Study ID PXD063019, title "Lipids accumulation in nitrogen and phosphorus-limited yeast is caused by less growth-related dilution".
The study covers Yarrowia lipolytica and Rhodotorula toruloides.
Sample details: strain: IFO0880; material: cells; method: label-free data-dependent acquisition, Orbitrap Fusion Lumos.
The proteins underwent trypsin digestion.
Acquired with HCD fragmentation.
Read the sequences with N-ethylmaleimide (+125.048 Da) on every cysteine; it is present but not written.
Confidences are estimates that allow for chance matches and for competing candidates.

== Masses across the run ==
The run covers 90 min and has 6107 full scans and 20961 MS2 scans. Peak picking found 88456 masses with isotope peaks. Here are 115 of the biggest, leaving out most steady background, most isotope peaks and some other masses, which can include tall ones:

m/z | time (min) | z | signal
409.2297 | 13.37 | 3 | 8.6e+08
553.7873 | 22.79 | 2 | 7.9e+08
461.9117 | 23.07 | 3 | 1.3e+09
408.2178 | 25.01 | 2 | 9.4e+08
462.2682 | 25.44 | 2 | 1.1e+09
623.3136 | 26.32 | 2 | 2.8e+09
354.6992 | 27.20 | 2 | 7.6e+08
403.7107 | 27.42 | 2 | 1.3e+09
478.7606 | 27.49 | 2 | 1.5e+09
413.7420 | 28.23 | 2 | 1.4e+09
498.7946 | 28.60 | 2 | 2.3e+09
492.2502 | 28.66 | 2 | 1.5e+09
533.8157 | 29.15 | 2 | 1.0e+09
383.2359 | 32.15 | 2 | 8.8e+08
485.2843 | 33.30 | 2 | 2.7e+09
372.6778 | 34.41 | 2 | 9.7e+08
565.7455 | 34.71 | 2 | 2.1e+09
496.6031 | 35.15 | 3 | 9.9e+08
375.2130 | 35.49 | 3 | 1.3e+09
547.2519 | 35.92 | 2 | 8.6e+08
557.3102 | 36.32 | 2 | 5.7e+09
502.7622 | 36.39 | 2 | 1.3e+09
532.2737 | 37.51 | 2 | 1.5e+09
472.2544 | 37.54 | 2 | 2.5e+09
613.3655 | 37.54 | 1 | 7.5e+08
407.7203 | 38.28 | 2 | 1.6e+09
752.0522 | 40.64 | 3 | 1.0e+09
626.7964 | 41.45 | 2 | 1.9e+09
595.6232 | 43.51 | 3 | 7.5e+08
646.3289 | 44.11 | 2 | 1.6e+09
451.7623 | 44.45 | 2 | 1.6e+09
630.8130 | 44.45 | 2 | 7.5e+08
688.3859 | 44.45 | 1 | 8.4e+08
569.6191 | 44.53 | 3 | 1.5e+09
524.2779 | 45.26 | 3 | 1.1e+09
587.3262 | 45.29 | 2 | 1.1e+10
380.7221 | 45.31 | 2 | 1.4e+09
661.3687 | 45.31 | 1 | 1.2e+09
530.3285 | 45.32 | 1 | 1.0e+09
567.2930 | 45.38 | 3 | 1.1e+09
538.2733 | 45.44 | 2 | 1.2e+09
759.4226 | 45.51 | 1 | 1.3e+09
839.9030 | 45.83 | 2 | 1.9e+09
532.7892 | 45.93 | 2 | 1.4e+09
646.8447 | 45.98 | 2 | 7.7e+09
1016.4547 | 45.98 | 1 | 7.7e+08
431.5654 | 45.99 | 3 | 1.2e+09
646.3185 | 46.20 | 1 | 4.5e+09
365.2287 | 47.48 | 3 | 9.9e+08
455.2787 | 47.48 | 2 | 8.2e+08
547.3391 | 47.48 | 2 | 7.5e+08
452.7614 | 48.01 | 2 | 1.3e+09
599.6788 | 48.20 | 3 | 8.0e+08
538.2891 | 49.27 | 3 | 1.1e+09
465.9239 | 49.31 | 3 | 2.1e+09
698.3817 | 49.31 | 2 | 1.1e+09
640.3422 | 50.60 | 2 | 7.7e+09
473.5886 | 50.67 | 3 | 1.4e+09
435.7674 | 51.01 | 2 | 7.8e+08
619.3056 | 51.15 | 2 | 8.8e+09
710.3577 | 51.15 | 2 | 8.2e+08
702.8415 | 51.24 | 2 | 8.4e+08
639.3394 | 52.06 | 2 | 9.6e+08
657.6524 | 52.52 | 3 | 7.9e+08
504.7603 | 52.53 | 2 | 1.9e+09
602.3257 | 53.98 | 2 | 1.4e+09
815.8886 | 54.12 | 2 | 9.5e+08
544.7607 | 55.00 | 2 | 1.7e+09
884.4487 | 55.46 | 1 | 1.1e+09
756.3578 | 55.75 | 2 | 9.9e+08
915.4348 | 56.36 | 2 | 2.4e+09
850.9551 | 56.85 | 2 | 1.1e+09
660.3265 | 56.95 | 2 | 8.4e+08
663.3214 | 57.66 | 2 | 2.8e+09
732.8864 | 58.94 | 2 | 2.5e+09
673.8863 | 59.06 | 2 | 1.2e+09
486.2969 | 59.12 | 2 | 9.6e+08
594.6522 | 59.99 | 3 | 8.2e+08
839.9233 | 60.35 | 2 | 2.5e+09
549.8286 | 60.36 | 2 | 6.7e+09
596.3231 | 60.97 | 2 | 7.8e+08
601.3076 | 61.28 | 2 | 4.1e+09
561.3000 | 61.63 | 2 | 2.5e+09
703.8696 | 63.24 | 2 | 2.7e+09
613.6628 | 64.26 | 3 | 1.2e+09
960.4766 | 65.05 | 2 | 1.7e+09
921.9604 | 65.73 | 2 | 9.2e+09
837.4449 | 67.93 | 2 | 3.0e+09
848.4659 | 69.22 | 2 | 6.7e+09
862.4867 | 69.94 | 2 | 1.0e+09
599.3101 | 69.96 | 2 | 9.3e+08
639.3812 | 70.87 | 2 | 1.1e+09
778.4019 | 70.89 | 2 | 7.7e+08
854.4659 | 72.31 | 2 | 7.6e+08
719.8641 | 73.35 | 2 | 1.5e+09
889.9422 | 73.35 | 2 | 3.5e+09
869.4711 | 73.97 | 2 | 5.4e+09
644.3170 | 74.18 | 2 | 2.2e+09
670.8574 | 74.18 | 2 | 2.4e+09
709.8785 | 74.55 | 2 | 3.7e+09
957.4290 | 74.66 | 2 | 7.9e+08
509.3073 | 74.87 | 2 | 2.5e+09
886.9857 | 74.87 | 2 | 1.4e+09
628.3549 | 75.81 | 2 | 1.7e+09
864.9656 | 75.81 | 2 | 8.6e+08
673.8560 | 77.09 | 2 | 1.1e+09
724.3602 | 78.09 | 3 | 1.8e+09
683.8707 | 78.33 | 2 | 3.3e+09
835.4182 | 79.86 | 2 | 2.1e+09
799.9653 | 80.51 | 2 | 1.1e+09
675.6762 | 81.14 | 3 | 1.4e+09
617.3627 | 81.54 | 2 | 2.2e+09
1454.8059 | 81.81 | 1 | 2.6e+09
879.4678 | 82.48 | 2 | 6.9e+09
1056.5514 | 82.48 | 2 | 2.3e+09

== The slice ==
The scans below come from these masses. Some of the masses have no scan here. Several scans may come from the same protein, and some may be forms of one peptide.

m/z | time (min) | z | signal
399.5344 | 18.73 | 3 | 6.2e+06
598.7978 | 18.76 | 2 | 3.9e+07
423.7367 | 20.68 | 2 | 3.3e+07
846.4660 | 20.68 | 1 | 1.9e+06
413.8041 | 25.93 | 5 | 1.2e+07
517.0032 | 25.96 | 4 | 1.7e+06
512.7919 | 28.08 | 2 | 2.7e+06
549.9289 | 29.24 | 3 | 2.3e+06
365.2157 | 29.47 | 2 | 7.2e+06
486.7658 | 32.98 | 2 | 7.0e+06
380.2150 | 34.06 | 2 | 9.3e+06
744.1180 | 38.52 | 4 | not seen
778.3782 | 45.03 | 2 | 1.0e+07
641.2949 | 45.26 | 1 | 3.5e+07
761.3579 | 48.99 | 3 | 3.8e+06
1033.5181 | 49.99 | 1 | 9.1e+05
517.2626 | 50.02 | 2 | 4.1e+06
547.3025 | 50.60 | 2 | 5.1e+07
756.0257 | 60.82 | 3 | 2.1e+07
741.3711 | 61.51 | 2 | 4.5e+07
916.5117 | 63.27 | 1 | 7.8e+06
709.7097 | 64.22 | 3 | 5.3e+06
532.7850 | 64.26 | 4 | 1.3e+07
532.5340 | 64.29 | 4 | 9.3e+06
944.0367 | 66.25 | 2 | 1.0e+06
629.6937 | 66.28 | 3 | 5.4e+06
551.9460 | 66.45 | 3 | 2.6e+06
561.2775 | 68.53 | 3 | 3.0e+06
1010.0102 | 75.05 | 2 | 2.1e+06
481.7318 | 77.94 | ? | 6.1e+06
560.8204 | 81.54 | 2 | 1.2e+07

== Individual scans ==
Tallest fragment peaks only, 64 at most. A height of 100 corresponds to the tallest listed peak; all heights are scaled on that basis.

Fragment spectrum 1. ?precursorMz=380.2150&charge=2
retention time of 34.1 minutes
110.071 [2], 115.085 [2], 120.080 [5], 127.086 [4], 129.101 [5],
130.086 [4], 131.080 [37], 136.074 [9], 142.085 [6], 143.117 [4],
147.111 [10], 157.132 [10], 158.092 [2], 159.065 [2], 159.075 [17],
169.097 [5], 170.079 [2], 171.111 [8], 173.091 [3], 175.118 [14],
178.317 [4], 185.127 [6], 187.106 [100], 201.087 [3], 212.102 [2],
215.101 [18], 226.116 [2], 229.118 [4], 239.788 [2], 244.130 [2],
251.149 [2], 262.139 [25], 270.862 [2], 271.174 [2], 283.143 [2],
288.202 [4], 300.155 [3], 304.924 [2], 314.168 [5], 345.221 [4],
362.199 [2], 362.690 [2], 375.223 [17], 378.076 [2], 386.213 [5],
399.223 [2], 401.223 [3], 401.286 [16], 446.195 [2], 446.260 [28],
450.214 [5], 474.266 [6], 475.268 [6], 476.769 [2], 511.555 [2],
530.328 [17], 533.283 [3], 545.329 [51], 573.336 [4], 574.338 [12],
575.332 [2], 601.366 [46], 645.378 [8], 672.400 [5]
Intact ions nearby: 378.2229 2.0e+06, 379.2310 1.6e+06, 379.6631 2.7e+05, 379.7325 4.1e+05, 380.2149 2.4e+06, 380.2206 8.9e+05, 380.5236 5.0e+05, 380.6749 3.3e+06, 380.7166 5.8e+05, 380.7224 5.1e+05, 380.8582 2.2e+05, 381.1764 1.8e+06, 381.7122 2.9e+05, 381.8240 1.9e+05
Leading candidate: DVVALDK
Posterior probability: 0.75
Other contenders: n/a
From: BY PROTMAP: gi|472587604|gb|EMS25100.1| mRNA processing-related protein [Rhodosporidium toruloides NP11] gi|647398653|emb|CDR42756.1| RHTO0S07e03796g1_1 [Rhodosporidium toruloides] (FGENESH: predicted gene_7.95, A0A0K3CDQ3), if the peptide is right
Labelled peaks:
187.11,a2
545.33,y5
446.26,y4
262.14,y2
215.10,b2
375.22,y3
157.13,internal AL-CO
147.11,y1
171.11,internal VA
185.13,internal AL
129.10,y1-H2O
314.17,b3
143.12,internal VA-CO
229.12,internal LD
130.09,y1-NH3
300.16,internal ALD
244.13,y2-H2O
399.22,internal VALD

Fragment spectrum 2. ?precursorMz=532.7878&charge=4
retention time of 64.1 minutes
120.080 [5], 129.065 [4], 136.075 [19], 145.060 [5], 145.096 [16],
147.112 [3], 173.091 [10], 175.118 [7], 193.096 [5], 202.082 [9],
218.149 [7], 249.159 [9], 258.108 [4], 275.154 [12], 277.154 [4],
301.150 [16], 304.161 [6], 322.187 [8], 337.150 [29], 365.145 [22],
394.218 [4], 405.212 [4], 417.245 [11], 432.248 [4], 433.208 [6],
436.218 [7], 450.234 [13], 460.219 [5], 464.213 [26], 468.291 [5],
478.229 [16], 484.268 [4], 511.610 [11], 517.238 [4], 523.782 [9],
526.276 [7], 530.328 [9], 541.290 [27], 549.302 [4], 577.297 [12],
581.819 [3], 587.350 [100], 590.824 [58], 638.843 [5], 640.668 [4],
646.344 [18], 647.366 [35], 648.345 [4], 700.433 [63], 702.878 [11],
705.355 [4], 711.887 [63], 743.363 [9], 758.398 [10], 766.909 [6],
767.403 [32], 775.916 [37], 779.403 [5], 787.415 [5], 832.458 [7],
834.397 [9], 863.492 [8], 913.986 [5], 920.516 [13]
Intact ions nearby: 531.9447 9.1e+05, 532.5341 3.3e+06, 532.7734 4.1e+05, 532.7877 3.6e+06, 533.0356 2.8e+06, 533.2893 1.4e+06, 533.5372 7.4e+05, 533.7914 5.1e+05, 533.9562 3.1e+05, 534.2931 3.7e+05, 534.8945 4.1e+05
Leading candidate: TAQYIQEIVNIDRDHLAK isolated at M+1
Posterior probability: 0.90
Other contenders: n/a
From: Serine/arginine repetitive matrix protein 2 (FGENESH: predicted gene_4.200, A0A0K3CCC7)
Labelled peaks:
711.89,y12++
590.82,y10++
775.92,y13++
647.37,y11++
767.40,y13-NH3++
541.29,y9++
464.21,b4
136.08,imm Y
145.10,a2
301.15,b3
577.30,b5
702.88,y12-H2O++
173.09,b2
249.16,internal YI-CO
834.40,b7
322.19,internal HLA
832.46,y14++
436.22,a4
218.15,y2
766.91,y13-H2O++
913.99,y15++
468.29,y4
258.11,internal QE
277.15,internal YI
394.22,y10+++
549.30,a5
484.27,y8++
405.21,internal QYI
705.36,b6
147.11,y1
581.82,y10-H2O++

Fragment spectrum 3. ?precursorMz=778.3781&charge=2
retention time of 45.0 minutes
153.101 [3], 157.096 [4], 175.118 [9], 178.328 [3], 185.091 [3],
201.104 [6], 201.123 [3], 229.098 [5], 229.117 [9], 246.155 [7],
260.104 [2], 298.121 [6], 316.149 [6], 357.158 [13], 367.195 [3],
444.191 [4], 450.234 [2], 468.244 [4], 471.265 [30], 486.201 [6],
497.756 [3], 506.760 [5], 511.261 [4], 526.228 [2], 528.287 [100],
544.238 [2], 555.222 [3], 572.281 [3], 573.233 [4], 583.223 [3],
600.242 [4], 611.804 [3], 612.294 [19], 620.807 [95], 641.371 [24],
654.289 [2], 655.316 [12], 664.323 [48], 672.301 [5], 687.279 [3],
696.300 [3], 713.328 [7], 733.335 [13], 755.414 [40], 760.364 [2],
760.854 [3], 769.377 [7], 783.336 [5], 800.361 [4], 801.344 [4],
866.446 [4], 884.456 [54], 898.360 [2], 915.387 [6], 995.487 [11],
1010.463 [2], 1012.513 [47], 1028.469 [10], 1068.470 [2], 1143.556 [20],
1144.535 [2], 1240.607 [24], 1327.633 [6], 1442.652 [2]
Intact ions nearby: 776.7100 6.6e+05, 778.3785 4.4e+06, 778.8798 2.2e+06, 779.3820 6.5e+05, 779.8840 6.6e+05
Leading candidate: LDSPMQENIGPQAR
Posterior probability: 0.99
Other contenders: n/a
From: Proteophosphoglycan ppg4 (AAT19DRAFT_13073, A0A2T0ADH0)
Labelled peaks:
528.29,y5
620.81,y11++
884.46,y8
664.32,y12++
1012.51,y9
755.41,y7
471.27,y4
641.37,y6
1240.61,y11
1143.56,y10
612.29,y11-NH3++
357.16,internal PMQ
655.32,y12-H2O++
995.49,y9-NH3
1028.47,b9
229.12,b2
175.12,y1
713.33,y13-NH3++
246.16,y2
769.38,parent-H2O++
915.39,b8
201.10,internal PM-CO
486.20,internal PMQE
316.15,b3
1327.63,y12
229.10,internal PM
672.30,b6
783.34,b7-H2O
506.76,y9++
444.19,internal SPMQ
600.24,internal PMQEN
511.26,y5-NH3
801.34,b7
157.10,internal SP-CO
866.45,y8-H2O
572.28,y10++
611.80,y11-H2O++
497.76,y9-H2O++
201.12,a2
185.09,internal SP
1068.47,b10-NH3
1010.46,b9-H2O
526.23,b5-H2O
544.24,b5
260.10,internal MQ
654.29,b6-H2O
898.36,b8-NH3

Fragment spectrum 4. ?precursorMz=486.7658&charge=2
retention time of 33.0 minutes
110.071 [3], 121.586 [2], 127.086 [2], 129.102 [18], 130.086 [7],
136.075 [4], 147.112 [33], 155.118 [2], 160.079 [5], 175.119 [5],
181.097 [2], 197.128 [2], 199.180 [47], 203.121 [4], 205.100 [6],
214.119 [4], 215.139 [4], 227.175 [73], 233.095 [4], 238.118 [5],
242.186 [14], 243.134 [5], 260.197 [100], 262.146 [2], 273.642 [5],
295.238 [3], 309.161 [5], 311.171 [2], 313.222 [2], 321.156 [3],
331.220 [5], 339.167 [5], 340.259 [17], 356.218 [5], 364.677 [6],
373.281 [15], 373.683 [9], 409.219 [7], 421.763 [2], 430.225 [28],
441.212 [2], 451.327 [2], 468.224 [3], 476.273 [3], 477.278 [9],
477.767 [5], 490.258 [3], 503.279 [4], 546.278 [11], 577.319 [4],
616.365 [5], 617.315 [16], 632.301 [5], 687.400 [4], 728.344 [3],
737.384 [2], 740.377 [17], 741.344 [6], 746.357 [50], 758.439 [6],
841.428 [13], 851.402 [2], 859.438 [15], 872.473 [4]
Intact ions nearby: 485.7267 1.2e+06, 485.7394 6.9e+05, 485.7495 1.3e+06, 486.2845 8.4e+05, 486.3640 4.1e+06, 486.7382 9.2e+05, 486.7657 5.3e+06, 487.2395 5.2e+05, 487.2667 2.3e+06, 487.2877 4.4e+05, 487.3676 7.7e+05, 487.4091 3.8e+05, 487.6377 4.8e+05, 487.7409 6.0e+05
Leading candidate: ILEAHFSR
Posterior probability: 0.99
Other contenders: n/a
From: HECT-type E3 ubiquitin transferase (FGENESH: predicted gene_6.181, A0A0K3CEP6)
Labelled peaks:
227.18,b2
746.36,y6
199.18,a2
430.23,y7++
617.32,y5
859.44,y7
841.43,y7-H2O
546.28,y4
373.68,y6++
409.22,y3
364.68,y6-H2O++
175.12,y1
309.16,y5++
243.13,internal LE
356.22,b3
273.64,y4++
215.14,internal LE-CO
110.07,imm H
728.34,y6-H2O
Probably co-isolated: VNAALVEAGK (2+), giving y1 147.11, b2 214.12, y5 503.28, y6 616.37, y7 687.40, y8 758.44

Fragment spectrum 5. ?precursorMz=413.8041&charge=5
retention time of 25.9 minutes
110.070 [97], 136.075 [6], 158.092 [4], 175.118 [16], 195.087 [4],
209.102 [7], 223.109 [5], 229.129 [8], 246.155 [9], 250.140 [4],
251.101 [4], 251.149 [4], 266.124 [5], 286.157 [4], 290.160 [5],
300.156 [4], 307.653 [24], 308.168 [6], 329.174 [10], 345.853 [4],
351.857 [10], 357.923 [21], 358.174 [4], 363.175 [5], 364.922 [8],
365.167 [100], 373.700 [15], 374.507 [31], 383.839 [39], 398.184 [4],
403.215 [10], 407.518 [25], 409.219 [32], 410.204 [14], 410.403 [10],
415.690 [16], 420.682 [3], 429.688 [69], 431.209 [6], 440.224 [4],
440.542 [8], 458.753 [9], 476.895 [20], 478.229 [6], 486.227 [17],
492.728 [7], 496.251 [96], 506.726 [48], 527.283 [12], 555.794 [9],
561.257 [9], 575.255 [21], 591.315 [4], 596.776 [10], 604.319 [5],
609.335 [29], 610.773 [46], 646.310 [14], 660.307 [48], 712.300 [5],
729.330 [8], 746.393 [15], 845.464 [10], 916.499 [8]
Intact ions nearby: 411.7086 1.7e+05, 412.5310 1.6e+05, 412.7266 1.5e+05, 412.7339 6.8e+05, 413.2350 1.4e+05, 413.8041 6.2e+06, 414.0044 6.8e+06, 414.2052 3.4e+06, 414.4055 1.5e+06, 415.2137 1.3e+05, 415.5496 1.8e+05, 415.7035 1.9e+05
Leading candidate: RRGEDDEPGHAVHLSYAR
Posterior probability: 0.99
Other contenders: n/a
From: Uncharacterized protein (FGENESH: predicted gene_17.113, A0A0K3CP54)
Labelled peaks:
365.17,b6++
110.07,imm H
496.25,y4
429.69,b7++
660.31,b12++
506.73,b9++
610.77,b11++
383.84,b10+++
409.22,y3
609.34,y5
407.52,b11+++
307.65,b5++
575.26,b10++
486.23,b13+++
175.12,y1
373.70,y6++
746.39,y6
410.20,parent-H2O^5
527.28,y9++
351.86,y9+++
403.22,y11+++
410.40,parent-NH3^5
845.46,y7
246.16,y2
458.75,y8++
555.79,y10++
229.13,y2-NH3
440.54,b12+++
916.50,y8
729.33,b6
209.10,internal HA
136.08,imm Y
712.30,b6-NH3
266.12,internal GHA
363.18,internal PGHA
604.32,y11++
223.11,internal SY-CO
158.09,y1-NH3
195.09,internal GH
250.14,b4++
251.15,internal HL
251.10,internal SY
420.68,b7-H2O++

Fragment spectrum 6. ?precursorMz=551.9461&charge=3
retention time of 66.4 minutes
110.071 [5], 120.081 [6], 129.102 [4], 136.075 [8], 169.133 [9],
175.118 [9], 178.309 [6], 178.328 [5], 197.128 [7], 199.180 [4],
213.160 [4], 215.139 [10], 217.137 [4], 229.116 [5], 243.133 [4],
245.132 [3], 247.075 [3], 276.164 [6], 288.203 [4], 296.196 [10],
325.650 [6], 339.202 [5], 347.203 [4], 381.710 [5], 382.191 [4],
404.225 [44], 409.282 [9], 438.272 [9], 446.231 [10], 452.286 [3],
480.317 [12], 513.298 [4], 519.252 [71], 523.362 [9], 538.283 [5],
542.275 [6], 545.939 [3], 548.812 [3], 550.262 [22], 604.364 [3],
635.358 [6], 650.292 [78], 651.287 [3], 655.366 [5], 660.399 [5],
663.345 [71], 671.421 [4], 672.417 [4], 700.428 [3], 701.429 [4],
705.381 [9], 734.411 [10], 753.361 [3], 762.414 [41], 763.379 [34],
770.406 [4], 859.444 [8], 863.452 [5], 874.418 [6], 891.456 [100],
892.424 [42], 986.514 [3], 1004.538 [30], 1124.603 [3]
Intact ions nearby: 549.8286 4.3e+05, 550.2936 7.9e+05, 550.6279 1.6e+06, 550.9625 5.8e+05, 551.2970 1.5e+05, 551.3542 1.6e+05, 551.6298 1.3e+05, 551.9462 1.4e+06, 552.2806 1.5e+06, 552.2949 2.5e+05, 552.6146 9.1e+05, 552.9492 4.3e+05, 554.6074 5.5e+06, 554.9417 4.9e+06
Leading candidate: RYTELVELMDGATR
Posterior probability: 0.99
Other contenders: n/a
From: SET domain-containing protein (FGENESH: predicted gene_7.108, A0A0K3CGZ3)
Labelled peaks:
891.46,b7
650.29,y6
663.35,b5
519.25,y5
404.23,y4
892.42,y8
762.41,b6
763.38,y7
1004.54,b8
550.26,b4
446.23,b7++
215.14,internal EL-CO
175.12,y1
136.08,imm Y
325.65,y6++
276.16,y2
229.12,internal VE
381.71,b6++
217.14,internal LM-CO
382.19,y7++
347.20,y3
213.16,internal LV
243.13,internal EL
545.94,parent-H2O+++
245.13,internal LM
247.08,internal MD

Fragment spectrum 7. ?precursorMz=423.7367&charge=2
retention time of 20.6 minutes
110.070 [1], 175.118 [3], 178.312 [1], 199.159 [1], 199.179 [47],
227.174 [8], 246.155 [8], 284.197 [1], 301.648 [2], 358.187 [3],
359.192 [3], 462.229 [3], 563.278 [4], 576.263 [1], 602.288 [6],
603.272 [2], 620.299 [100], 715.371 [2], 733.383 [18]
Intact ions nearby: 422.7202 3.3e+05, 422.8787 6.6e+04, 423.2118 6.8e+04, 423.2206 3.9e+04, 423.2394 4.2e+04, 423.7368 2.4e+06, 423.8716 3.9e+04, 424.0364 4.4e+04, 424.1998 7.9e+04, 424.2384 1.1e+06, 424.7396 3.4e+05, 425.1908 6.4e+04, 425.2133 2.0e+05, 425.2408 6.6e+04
Leading candidate: IIGTSEAR
Posterior probability: 0.99
Other contenders: n/a
From: Ribosome recycling factor (Rt10032_c07g3286, A0A511KFW2)
Labelled peaks:
620.30,y6
199.18,a2
733.38,y7
246.16,y2
227.17,b2
602.29,y6-H2O
563.28,y5
462.23,y4
359.19,internal IGTS
175.12,y1
358.19,y7-H2O++
603.27,y6-NH3
715.37,y7-H2O
301.65,y6-H2O++
284.20,b3

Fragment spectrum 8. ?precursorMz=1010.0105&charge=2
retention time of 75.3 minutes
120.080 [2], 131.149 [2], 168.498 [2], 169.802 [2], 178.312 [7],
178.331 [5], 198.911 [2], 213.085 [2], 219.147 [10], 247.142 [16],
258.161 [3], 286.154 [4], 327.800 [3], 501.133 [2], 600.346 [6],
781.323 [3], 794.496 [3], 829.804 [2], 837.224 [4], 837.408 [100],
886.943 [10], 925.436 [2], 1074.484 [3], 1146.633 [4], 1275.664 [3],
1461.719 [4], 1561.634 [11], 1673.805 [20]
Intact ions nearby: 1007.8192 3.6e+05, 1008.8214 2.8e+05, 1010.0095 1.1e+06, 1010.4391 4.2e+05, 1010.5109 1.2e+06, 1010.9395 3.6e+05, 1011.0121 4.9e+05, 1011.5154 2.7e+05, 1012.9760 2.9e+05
Leading candidate: FVVPDGEEGYNLVAASPVR
Posterior probability: 0.90
Other contenders: n/a
From: HECT-type E3 ubiquitin transferase (FGENESH: predicted gene_6.181, A0A0K3CEP6)
Labelled peaks:
837.41,y16++
1673.81,y16
247.14,b2
886.94,y17++
219.15,a2
600.35,y6
1146.63,y11
1461.72,y14
1275.66,y12
794.50,y8-H2O
213.09,internal PD
120.08,imm F

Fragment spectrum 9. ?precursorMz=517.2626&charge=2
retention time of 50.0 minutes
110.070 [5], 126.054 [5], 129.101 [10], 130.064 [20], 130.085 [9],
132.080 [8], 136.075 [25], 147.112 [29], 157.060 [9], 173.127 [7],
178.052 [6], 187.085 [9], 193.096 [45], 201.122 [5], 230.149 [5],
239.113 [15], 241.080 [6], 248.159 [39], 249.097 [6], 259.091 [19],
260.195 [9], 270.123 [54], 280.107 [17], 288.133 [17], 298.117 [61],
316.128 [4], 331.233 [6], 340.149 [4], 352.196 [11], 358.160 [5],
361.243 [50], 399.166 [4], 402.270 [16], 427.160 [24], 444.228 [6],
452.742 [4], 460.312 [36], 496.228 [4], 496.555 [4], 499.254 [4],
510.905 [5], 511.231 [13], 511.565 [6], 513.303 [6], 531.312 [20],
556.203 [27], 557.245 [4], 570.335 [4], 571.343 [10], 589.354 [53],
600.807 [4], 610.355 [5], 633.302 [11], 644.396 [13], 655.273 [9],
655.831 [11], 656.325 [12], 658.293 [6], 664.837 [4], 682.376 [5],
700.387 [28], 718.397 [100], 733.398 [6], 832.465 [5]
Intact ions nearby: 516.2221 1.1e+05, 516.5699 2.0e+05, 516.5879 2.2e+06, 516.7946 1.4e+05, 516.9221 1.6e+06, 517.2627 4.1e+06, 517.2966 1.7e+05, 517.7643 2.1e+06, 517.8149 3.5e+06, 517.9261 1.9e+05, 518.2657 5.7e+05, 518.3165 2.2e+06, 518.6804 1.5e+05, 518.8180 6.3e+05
Leading candidate: EWEEVLTK
Posterior probability: 0.99
Other contenders: n/a
From: aminodeoxychorismate synthase (AAT19DRAFT_13669, A0A2T0AC74)
Labelled peaks:
718.40,y6
298.12,b2-H2O
589.35,y5
361.24,y3
248.16,y2
460.31,y4
147.11,y1
700.39,y6-H2O
556.20,b4-H2O
427.16,b3-H2O
259.09,internal EE
288.13,a2
129.10,y1-H2O
571.34,y5-H2O
130.09,y1-NH3
655.27,b5-H2O
241.08,internal EE-H2O
444.23,y7-NH3++
358.16,internal EEV
230.15,y2-H2O
340.15,internal EEV-H2O
316.13,b2
452.74,y7++

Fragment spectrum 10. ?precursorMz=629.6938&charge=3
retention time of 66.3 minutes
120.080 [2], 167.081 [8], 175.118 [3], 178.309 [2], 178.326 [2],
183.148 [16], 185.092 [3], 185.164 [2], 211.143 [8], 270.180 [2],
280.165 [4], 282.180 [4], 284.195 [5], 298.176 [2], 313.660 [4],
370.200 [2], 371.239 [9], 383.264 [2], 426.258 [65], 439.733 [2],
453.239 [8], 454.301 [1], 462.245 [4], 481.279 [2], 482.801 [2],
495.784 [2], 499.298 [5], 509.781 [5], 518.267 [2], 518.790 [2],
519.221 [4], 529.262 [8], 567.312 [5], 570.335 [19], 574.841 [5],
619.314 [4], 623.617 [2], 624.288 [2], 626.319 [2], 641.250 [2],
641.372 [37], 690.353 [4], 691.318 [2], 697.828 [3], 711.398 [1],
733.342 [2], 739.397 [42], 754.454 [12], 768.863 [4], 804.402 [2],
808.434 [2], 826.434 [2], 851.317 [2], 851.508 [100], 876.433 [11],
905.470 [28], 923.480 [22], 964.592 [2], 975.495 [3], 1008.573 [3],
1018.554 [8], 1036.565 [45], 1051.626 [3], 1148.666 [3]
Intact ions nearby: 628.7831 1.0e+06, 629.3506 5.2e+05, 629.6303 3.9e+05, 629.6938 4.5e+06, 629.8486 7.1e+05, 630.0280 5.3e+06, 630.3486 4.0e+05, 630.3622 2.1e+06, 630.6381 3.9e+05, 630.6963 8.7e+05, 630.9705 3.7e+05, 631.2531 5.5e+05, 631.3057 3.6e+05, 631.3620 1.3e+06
Leading candidate: KAEEAPLPSLPIAAQPVR
Posterior probability: 0.99
Other contenders: n/a
From: Proteophosphoglycan ppg4 (AAT19DRAFT_13073, A0A2T0ADH0)
Labelled peaks:
851.51,y8
426.26,y8++
1036.57,b10
739.40,b7
641.37,y6
905.47,b9-H2O
923.48,b9
570.34,y5
183.15,internal PL-CO
754.45,y7
371.24,y3
453.24,b9-H2O++
529.26,b5
211.14,internal PL
167.08,internal PS-H2O
1018.55,b10-H2O
509.78,b10-H2O++
499.30,y4
574.84,y11++
567.31,b11++
462.25,b9++
282.18,internal APL
280.17,internal LPS-H2O
313.66,b6++
1008.57,a10
1148.67,y11
175.12,y1
185.09,internal PS
1051.63,y10
482.80,y9++
298.18,internal LPS
626.32,b6
964.59,y9
370.20,b7++
518.79,b10++
481.28,internal PIAAQ
711.40,a7

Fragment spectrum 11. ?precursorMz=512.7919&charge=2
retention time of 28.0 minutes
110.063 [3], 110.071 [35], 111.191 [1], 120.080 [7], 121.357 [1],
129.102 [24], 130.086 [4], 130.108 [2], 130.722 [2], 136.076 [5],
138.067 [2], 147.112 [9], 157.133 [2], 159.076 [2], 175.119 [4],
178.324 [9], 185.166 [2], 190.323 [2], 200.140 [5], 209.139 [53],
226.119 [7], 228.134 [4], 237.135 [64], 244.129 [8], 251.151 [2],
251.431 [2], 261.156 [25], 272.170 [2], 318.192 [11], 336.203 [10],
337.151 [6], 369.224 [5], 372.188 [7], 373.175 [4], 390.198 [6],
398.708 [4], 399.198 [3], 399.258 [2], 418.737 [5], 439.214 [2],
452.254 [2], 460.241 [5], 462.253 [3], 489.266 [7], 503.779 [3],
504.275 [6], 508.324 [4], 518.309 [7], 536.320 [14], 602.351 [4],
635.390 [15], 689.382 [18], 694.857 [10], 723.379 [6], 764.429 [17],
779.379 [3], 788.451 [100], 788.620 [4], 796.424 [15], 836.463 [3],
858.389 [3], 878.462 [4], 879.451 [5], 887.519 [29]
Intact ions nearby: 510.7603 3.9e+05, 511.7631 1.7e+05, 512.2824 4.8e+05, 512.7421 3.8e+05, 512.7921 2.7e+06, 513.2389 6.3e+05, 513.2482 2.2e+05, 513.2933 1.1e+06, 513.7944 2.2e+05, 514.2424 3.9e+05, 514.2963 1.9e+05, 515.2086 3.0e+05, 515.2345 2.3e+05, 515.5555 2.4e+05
Leading candidate: PPKGGVVENK
Posterior probability: 0.45
Other contenders: HVVQALTEK (0.10)
Labelled peaks (best match):
261.16,y2
129.10,y1-H2O
764.43,b8
635.39,b7
536.32,b6
147.11,y1
244.13,y2-NH3
372.19,y3-H2O
518.31,b6-H2O
489.27,y4
504.28,parent-NH3++
390.20,y3
508.32,a6
130.09,y1-NH3
373.18,y3-NH3

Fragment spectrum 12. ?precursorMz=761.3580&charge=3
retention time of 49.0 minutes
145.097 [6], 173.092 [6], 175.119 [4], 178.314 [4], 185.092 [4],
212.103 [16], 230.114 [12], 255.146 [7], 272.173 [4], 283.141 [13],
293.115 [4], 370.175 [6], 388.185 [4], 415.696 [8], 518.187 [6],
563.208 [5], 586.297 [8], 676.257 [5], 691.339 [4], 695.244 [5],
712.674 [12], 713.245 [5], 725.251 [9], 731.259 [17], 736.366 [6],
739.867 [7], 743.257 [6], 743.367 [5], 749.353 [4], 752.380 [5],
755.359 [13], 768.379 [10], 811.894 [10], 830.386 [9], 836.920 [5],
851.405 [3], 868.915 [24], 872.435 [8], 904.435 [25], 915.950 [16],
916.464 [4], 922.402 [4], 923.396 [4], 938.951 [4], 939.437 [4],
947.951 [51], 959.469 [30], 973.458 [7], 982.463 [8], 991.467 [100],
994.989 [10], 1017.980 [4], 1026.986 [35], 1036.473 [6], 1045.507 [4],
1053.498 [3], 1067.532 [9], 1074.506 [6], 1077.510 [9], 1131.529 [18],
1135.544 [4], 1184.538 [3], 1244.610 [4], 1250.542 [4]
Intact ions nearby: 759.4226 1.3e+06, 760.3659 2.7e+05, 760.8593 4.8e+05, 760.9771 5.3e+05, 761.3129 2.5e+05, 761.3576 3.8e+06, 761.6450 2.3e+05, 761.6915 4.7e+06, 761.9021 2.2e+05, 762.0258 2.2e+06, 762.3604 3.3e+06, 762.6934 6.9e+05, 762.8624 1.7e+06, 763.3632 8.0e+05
Leading candidate: GATASSANSGPHLGPFPM[Oxidation]PNAER
Posterior probability: 0.99
Other contenders: n/a
From: Mitochondrial import inner membrane translocase subunit Tim21 (FGENESH: predicted gene_17.174, A0A0K3CSF6)
Labelled peaks:
991.47,y19++
947.95,y18++
1026.99,y20++
959.47,y19-CH4SO++
904.44,y17++
868.92,y16++
1131.53,y10
915.95,y18-CH4SO++
212.10,b3-H2O
755.36,parent-H2O+++
283.14,b4-H2O
230.11,b3
811.89,y15++
994.99,y20-CH4SO++
768.38,y14++
830.39,y7
1077.51,y21++
1067.53,y10-CH4SO
415.70,y7++
982.46,y19-H2O++
586.30,y5
872.44,y17-CH4SO++
739.87,y13++
173.09,internal AT
370.18,b5-H2O
145.10,internal AT-CO
1074.51,y9
836.92,y16-CH4SO++
1244.61,y11
175.12,y1
939.44,y18-NH3++
691.34,y12++
938.95,y18-H2O++
1045.51,y21-CH4SO++
1017.98,y20-H2O++
388.19,b5

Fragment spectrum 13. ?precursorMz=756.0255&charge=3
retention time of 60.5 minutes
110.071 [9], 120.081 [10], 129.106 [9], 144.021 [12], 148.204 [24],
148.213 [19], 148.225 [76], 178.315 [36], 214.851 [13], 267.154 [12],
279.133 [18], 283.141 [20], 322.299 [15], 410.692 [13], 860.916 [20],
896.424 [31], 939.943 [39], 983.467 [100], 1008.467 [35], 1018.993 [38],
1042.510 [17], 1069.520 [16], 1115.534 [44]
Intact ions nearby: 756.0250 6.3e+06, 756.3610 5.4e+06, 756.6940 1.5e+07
Compared with scan 12, the neutral mass is about 16.00 Da lighter. Moved by the same mass, divided by the ion's charge: that scan's y10 to 1115.53, y16++ to 860.92, y17++ to 896.42, y18++ to 939.94, y19++ to 983.47.
Leading candidate: GATASSANSGPHLGPFPMPNAER
Posterior probability: 0.90
Other contenders: n/a
From: Mitochondrial import inner membrane translocase subunit Tim21 (FGENESH: predicted gene_17.174, A0A0K3CSF6)
Labelled peaks:
983.47,y19++
1115.53,y10
939.94,y18++
1018.99,y20++
896.42,y17++
860.92,y16++
283.14,b4-H2O
1069.52,y21++
120.08,imm F
110.07,imm H

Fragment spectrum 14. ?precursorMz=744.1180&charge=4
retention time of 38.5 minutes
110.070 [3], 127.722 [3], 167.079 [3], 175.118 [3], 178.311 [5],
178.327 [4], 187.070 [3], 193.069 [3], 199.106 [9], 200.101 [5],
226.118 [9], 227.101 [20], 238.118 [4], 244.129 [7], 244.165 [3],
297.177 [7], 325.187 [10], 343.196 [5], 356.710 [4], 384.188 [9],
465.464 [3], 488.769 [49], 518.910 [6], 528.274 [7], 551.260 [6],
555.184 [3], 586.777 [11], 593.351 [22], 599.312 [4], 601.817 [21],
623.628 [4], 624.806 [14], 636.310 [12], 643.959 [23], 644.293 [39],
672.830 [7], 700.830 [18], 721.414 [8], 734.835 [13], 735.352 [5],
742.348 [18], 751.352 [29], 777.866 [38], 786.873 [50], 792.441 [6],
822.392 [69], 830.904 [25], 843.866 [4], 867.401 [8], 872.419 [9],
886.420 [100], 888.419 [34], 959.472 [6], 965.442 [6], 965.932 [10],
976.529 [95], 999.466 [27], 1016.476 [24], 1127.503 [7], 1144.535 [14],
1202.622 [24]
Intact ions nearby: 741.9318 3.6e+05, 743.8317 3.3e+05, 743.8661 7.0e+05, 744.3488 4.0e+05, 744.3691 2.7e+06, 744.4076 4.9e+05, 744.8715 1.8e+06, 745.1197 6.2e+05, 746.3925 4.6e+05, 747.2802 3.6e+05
Leading candidate: [Gln->pyro-Glu]-QSDARPASAPHAVETAAQPEPSAQPALHR
Posterior probability: 0.99
Other contenders: n/a
From: Proteophosphoglycan ppg4 (AAT19DRAFT_13073, A0A2T0ADH0)
Labelled peaks:
886.42,b18++
976.53,y9
822.39,b17++
786.87,b16++
488.77,y9++
777.87,b16-H2O++
751.35,b15++
999.47,b20++
1202.62,y11
593.35,y5
601.82,y11++
227.10,internal PE
742.35,b15-H2O++
700.83,b14++
636.31,b13++
586.78,b12++
226.12,internal QP
199.11,internal PE-CO
384.19,internal PSAQ
867.40,b9
721.41,y6
244.13,internal TAA
297.18,y5++
792.44,y7
551.26,b11++
200.10,internal AQ
623.63,b19+++
175.12,y1
187.07,internal DA
110.07,imm H

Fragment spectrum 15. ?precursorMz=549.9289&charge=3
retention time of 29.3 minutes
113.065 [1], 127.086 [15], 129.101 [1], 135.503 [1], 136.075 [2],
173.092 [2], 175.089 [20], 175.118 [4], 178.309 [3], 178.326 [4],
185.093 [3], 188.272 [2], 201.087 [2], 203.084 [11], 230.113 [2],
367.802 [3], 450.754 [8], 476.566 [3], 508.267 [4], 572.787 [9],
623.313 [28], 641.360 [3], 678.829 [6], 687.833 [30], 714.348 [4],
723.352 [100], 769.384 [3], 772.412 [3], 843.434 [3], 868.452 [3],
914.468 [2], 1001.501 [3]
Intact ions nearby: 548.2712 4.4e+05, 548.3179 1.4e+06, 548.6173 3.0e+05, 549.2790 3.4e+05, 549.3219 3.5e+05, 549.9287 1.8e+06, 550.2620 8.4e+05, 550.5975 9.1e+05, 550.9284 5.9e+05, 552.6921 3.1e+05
Leading candidate: AMAETEDAEGVAAARR
Posterior probability: 0.90
Other contenders: n/a
From: Uncharacterized protein (FGENESH: predicted gene_17.113, A0A0K3CP54)
Labelled peaks:
723.35,y14++
687.83,y13++
623.31,y12++
175.09,a2
203.08,b2
572.79,y11++
450.75,y9++
678.83,y13-H2O++
714.35,y14-H2O++
508.27,y10++
175.12,y1
201.09,internal AE
173.09,internal AE-CO

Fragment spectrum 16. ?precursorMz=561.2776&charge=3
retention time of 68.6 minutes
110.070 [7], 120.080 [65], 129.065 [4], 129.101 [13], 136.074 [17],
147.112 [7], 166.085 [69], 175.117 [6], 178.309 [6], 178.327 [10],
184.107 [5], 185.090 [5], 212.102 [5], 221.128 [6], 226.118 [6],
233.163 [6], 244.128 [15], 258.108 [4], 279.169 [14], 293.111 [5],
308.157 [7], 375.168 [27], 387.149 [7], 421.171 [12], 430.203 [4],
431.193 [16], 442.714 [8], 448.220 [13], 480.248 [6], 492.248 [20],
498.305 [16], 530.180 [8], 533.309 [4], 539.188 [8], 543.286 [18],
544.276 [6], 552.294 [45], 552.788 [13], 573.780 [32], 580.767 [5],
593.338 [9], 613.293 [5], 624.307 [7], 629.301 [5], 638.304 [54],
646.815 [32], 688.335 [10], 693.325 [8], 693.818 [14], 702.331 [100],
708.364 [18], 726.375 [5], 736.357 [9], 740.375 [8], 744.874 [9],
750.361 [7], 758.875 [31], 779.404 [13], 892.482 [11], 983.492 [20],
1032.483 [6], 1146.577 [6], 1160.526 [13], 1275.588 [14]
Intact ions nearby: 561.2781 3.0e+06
Leading candidate: KDPTTGHFVYEQLF
Posterior probability: 0.99
Other contenders: n/a
From: Mitochondrial import inner membrane translocase subunit Tim21 (FGENESH: predicted gene_17.174, A0A0K3CSF6)
Labelled peaks:
702.33,b12++
166.09,y1
120.08,imm F
638.30,b11++
573.78,b10++
758.88,b13++
983.49,b9
492.25,b9++
136.07,imm Y
244.13,b2
279.17,y2
1275.59,b11
693.82,b12-NH3++
421.17,internal YEQ
442.71,b8++
693.33,b12-H2O++
110.07,imm H
750.36,b13-NH3++
226.12,b2-H2O
293.11,internal YE
629.30,b11-H2O++
258.11,internal EQ

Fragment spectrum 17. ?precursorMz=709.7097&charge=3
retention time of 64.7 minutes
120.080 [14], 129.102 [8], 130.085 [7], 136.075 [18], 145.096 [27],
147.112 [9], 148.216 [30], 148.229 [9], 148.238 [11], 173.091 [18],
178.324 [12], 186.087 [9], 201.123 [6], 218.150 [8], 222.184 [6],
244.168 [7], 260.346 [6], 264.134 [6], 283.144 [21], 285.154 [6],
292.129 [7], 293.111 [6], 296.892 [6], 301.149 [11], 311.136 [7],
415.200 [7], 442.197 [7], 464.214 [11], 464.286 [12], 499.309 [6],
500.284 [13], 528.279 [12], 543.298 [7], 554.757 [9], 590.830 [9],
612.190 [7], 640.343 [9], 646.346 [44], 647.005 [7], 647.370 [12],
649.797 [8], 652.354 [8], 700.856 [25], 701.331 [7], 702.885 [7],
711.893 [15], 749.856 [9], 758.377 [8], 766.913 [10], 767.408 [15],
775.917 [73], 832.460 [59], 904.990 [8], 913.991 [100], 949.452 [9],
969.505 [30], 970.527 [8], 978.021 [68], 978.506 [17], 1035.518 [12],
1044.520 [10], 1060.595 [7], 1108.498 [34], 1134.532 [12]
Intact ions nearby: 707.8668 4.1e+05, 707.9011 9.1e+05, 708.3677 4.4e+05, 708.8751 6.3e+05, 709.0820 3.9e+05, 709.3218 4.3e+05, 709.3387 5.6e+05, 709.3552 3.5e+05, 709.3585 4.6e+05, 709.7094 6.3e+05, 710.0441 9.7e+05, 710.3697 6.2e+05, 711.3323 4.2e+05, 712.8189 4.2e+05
Leading candidate: TAQYIQEIVNIDRDHLAK
Posterior probability: 0.99
Other contenders: n/a
From: Serine/arginine repetitive matrix protein 2 (FGENESH: predicted gene_4.200, A0A0K3CCC7)
Labelled peaks:
913.99,y15++
775.92,y13++
978.02,y16++
832.46,y14++
969.51,y16-NH3++
145.10,a2
173.09,b2
136.08,imm Y
711.89,y12++
767.41,y13-NH3++
647.37,y11++
301.15,b3
464.21,b4
766.91,y13-H2O++
590.83,y10++
147.11,y1
652.35,y16+++
129.10,y1-H2O
218.15,y2
904.99,y15-H2O++
702.89,y12-H2O++
292.13,internal QY
130.09,y1-NH3
201.12,y2-NH3
264.13,internal QY-CO

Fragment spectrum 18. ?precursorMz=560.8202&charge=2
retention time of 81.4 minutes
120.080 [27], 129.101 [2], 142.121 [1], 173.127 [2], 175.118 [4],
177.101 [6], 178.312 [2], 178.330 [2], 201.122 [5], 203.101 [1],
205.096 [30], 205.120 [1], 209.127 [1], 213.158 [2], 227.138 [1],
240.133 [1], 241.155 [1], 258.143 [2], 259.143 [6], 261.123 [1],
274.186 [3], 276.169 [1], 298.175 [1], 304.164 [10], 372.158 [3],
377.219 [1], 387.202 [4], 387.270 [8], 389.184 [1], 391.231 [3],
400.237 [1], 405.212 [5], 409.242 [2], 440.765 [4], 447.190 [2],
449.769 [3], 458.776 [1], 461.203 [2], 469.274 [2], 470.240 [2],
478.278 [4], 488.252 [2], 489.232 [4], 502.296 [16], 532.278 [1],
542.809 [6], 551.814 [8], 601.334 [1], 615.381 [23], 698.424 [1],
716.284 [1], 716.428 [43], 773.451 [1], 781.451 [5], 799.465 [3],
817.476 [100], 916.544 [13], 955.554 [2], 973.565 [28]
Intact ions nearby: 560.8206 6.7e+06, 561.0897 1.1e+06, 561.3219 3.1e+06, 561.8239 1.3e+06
Leading candidate: unidentified

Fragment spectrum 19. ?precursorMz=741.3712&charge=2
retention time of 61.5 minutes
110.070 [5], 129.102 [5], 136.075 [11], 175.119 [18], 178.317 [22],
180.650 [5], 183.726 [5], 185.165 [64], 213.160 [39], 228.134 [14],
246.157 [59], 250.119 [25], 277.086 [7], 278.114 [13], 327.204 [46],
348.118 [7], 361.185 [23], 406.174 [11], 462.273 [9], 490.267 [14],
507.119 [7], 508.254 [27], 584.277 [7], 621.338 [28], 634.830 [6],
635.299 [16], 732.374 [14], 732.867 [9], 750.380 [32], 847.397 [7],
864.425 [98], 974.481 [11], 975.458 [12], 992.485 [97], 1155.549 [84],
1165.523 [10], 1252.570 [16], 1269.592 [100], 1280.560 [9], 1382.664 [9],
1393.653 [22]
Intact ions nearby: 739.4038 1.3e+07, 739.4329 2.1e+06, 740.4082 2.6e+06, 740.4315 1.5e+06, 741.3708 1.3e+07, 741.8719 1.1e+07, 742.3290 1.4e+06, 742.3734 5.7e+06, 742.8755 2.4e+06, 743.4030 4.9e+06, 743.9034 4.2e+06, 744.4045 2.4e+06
Leading candidate: VLNYQNELFDAR
Posterior probability: 0.99
Other contenders: n/a
From: Serine/arginine repetitive matrix protein 2 (FGENESH: predicted gene_4.200, A0A0K3CCC7)
Labelled peaks:
1269.59,y10
864.43,y7
992.49,y8
1155.55,y9
185.17,a2
246.16,y2
327.20,b3
213.16,b2
750.38,y6
621.34,y5
508.25,y4
250.12,internal NY-CO
361.19,y3
175.12,y1
635.30,y10++
1252.57,y10-NH3
490.27,b4
228.13,internal LN
732.37,b6
278.11,internal NY
975.46,y8-NH3
136.08,imm Y
406.17,internal NYQ
732.87,parent-NH3++
1382.66,y11
462.27,a4
847.40,y7-NH3

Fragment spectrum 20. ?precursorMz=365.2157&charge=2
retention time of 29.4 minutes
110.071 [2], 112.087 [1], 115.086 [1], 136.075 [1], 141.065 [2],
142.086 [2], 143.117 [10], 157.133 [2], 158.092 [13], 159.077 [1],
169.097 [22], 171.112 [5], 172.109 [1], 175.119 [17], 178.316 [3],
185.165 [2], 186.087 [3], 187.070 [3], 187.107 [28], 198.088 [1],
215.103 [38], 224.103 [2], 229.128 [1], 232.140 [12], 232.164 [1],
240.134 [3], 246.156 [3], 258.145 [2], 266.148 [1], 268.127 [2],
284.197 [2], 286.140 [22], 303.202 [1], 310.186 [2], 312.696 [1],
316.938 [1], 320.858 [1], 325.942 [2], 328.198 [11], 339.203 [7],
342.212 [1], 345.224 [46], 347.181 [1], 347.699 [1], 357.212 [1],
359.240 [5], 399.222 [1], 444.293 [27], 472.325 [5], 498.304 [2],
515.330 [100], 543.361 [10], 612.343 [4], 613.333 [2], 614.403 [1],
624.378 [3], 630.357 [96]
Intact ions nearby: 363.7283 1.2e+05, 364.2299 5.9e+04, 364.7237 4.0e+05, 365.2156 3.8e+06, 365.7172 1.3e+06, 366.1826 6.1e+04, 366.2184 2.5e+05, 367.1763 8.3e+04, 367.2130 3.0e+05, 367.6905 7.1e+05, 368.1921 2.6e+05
Leading candidate: VDAVLGR
Posterior probability: 0.99
Other contenders: n/a
From: aminodeoxychorismate synthase (AAT19DRAFT_13669, A0A2T0AC74)
Labelled peaks:
515.33,y5
630.36,y6
345.22,y3
215.10,b2
187.11,a2
444.29,y4
286.14,b3
175.12,y1
158.09,y1-NH3
232.14,y2
328.20,y3-NH3
143.12,internal AV-CO
171.11,internal AV
612.34,y6-H2O
187.07,internal DA
258.15,a3
613.33,y6-NH3
498.30,y5-NH3
268.13,b3-H2O
284.20,internal AVL
399.22,internal DAVL
159.08,internal DA-CO
112.09,imm R-NH3

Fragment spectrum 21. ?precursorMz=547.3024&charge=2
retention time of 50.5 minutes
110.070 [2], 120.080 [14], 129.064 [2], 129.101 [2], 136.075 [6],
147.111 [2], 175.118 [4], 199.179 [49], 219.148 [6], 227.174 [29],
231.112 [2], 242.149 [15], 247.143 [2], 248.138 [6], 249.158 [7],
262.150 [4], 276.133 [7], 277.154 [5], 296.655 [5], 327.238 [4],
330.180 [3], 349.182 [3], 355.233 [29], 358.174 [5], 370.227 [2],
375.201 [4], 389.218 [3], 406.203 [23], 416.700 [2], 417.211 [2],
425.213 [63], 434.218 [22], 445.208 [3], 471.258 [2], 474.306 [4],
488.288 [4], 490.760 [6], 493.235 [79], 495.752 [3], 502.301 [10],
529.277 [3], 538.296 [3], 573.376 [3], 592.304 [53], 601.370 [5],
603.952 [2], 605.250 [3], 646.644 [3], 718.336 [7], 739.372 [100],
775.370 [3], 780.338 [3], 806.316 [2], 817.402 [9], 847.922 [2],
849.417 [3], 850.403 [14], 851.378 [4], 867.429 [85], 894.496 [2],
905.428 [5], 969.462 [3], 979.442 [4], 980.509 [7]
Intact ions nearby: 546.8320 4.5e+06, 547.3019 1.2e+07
Leading candidate: LLQFVSGSSR
Posterior probability: 0.99
Other contenders: n/a
From: HECT-type E3 ubiquitin transferase (FGENESH: predicted gene_6.181, A0A0K3CEP6)
Labelled peaks:
739.37,y7
867.43,y8
493.24,y5
425.21,y8-H2O++
592.30,y6
199.18,a2
355.23,b3
227.17,b2
406.20,y4
434.22,y8++
242.15,internal LQ
120.08,imm F
850.40,y8-NH3
502.30,b4
980.51,y9
276.13,internal QF
490.76,y9++
219.15,internal FV-CO
248.14,internal QF-CO
601.37,b5
296.66,y6++
327.24,a3
474.31,a4
175.12,y1
375.20,internal QFV
488.29,internal LQFV
262.15,y2
389.22,internal LQF
538.30,parent-H2O++
349.18,y3
573.38,a5
849.42,y8-H2O
247.14,internal FV

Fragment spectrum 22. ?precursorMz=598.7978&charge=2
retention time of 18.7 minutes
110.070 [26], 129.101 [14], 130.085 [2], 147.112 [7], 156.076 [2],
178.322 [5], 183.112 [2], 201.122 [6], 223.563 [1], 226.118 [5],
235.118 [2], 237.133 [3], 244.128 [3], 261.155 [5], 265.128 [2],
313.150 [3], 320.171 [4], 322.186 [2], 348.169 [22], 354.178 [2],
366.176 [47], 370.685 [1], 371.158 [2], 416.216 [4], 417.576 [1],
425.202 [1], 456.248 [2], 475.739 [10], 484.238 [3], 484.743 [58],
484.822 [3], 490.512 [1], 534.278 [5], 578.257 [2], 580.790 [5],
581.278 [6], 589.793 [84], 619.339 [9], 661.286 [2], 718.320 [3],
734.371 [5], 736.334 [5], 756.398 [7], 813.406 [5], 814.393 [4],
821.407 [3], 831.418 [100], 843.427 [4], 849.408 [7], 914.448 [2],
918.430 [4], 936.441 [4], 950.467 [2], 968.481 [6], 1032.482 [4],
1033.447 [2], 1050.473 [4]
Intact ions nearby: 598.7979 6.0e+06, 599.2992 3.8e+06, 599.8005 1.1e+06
Leading candidate: Q[Deamidated]VHPDTGISNK
Posterior probability: 0.99
Other contenders: n/a
From: Histone H2B (FGENESH: predicted gene_2.166, A0A061BI63)
Labelled peaks:
831.42,y8
589.79,parent-H2O++
484.74,y9++
366.18,b3
110.07,imm H
348.17,b3-H2O
129.10,y1-H2O
475.74,y9-H2O++
619.34,y6
849.41,b8
147.11,y1
968.48,y9
201.12,a2
261.16,y2
734.37,y7
534.28,y10++
813.41,y8-H2O
736.33,b7
936.44,b9
918.43,b9-H2O
814.39,y8-NH3
416.22,y8++
1050.47,b10
1032.48,b10-H2O
244.13,y2-NH3
237.13,internal VH
718.32,b7-H2O
484.24,internal PDTGI
1033.45,b10-NH3
661.29,b6-H2O
578.26,b5
130.09,y1-NH3
235.12,internal HP
950.47,y9-H2O
371.16,internal PDTG
425.20,b8++

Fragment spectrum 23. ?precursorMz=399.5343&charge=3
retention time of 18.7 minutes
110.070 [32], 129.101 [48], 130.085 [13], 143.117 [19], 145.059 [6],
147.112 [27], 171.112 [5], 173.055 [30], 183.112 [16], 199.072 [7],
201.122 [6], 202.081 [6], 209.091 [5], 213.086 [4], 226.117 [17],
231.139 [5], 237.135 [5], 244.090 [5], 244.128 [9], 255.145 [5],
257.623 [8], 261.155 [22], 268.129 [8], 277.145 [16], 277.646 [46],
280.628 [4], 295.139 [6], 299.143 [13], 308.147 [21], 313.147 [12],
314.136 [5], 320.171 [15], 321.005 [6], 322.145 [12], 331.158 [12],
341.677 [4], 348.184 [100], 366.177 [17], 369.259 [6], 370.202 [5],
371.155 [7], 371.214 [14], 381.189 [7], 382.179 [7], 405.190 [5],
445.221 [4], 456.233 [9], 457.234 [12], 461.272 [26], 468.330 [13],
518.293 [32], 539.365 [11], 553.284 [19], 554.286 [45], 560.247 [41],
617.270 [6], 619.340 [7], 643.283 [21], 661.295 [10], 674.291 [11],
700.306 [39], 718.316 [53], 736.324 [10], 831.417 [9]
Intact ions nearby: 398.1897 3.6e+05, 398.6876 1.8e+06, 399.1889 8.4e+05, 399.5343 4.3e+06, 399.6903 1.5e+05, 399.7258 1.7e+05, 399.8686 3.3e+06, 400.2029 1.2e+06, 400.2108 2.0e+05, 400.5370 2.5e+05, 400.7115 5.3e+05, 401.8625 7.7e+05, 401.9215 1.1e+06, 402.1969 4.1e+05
The same neutral mass as scan 22, at another charge and at about the same time. The peaks in common include scan 22's b3, b7, y1, y2, y6 and y8.
Leading candidate: Q[Deamidated]VHPDTGISNK
Posterior probability: 0.98
Other contenders: n/a
From: Histone H2B (FGENESH: predicted gene_2.166, A0A061BI63)
Labelled peaks:
348.18,y3
718.32,b7-H2O
129.10,y1-H2O
560.25,b5-H2O
518.29,y5
110.07,imm H
147.11,y1
461.27,y4
261.16,y2
143.12,internal GI-CO
366.18,b3
130.09,y1-NH3
331.16,y3-NH3
661.30,b6-H2O
736.32,b7
244.13,y2-NH3
831.42,y8
371.16,internal PDTG
619.34,y6
201.12,a2
202.08,internal SN
237.14,internal VH
231.14,y4++
171.11,internal GI
314.14,internal PDT
280.63,b5-H2O++
445.22,b4-H2O
213.09,internal PD

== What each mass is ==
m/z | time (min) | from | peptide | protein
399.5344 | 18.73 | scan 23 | Q[Deamidated]VHPDTGISNK | Histone H2B (A0A061BI63)
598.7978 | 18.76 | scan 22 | Q[Deamidated]VHPDTGISNK | Histone H2B (A0A061BI63)
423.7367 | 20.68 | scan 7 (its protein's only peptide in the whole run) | IIGTSEAR | Ribosome recycling factor (A0A511KFW2) (rests on one peptide)
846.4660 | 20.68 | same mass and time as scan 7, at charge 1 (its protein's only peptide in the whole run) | IIGTSEAR | Ribosome recycling factor (A0A511KFW2) (rests on one peptide)
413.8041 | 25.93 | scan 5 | RRGEDDEPGHAVHLSYAR | Uncharacterized protein (A0A0K3CP54)
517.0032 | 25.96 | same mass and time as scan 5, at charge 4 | RRGEDDEPGHAVHLSYAR | Uncharacterized protein (A0A0K3CP54)
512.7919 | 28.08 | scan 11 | PPKGGVVENK (only a guess) | -
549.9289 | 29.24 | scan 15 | AMAETEDAEGVAAARR | Uncharacterized protein (A0A0K3CP54)
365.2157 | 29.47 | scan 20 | VDAVLGR | aminodeoxychorismate synthase (A0A2T0AC74)
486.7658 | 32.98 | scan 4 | ILEAHFSR | HECT-type E3 ubiquitin transferase (A0A0K3CEP6)
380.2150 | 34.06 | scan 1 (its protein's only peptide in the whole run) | DVVALDK (uncertain) | BY PROTMAP: gi|472587604|gb|EMS25100.1| mRNA processing-related protein [Rhodosporidium toruloides NP11] gi|647398653|emb|CDR42756.1| RHTO0S07e03796g1_1 [Rhodosporidium toruloides] (A0A0K3CDQ3), if the peptide is right (rests on one peptide)
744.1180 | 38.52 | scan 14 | [Gln->pyro-Glu]-QSDARPASAPHAVETAAQPEPSAQPALHR | Proteophosphoglycan ppg4 (A0A2T0ADH0)
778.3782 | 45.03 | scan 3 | LDSPMQENIGPQAR | Proteophosphoglycan ppg4 (A0A2T0ADH0)
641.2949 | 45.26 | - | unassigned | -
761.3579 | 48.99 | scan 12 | GATASSANSGPHLGPFPM[Oxidation]PNAER | Mitochondrial import inner membrane translocase subunit Tim21 (A0A0K3CSF6)
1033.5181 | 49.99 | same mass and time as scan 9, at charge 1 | EWEEVLTK | aminodeoxychorismate synthase (A0A2T0AC74)
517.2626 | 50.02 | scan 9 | EWEEVLTK | aminodeoxychorismate synthase (A0A2T0AC74)
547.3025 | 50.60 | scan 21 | LLQFVSGSSR | HECT-type E3 ubiquitin transferase (A0A0K3CEP6)
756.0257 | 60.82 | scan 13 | GATASSANSGPHLGPFPMPNAER | Mitochondrial import inner membrane translocase subunit Tim21 (A0A0K3CSF6)
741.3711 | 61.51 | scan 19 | VLNYQNELFDAR | Serine/arginine repetitive matrix protein 2 (A0A0K3CCC7)
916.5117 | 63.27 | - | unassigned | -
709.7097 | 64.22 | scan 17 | TAQYIQEIVNIDRDHLAK | Serine/arginine repetitive matrix protein 2 (A0A0K3CCC7)
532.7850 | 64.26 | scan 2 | TAQYIQEIVNIDRDHLAK isolated at M+1 | Serine/arginine repetitive matrix protein 2 (A0A0K3CCC7)
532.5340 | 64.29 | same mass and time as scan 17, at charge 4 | TAQYIQEIVNIDRDHLAK | Serine/arginine repetitive matrix protein 2 (A0A0K3CCC7)
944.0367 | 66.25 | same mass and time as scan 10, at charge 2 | KAEEAPLPSLPIAAQPVR | Proteophosphoglycan ppg4 (A0A2T0ADH0)
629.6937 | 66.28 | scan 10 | KAEEAPLPSLPIAAQPVR | Proteophosphoglycan ppg4 (A0A2T0ADH0)
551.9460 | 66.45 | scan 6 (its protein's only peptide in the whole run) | RYTELVELMDGATR | SET domain-containing protein (A0A0K3CGZ3) (rests on one peptide)
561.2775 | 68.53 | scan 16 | KDPTTGHFVYEQLF | Mitochondrial import inner membrane translocase subunit Tim21 (A0A0K3CSF6)
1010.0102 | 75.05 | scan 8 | FVVPDGEEGYNLVAASPVR | HECT-type E3 ubiquitin transferase (A0A0K3CEP6)
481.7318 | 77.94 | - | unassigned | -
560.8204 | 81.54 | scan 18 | unassigned | -

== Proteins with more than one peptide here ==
- Scans 2, 17 and 19: 2 peptides of Serine/arginine repetitive matrix protein 2 (FGENESH: predicted gene_4.200, A0A0K3CCC7). These scans cover residues 128-139 and 153-170 of its 244 residues.
- Scans 3, 10 and 14: 3 peptides of Proteophosphoglycan ppg4 (AAT19DRAFT_13073, A0A2T0ADH0). These scans cover residues 721-738, 1463-1476 and 1569-1597 of its 1730 residues.
- Scans 4, 8 and 21: 3 peptides of HECT-type E3 ubiquitin transferase (FGENESH: predicted gene_6.181, A0A0K3CEP6). These scans cover residues 747-765, 3569-3576 and 3741-3750 of its 3819 residues.
- Scans 5 and 15: 2 peptides of Uncharacterized protein (FGENESH: predicted gene_17.113, A0A0K3CP54). These scans cover residues 444-459 and 716-733 of its 991 residues.
- Scans 9 and 20: 2 peptides of aminodeoxychorismate synthase (AAT19DRAFT_13669, A0A2T0AC74). These scans cover residues 759-773 of its 776 residues.
- Scans 12, 13 and 16: 2 peptides of Mitochondrial import inner membrane translocase subunit Tim21 (FGENESH: predicted gene_17.174, A0A0K3CSF6). These scans cover residues 52-74 and 327-340 of its 381 residues.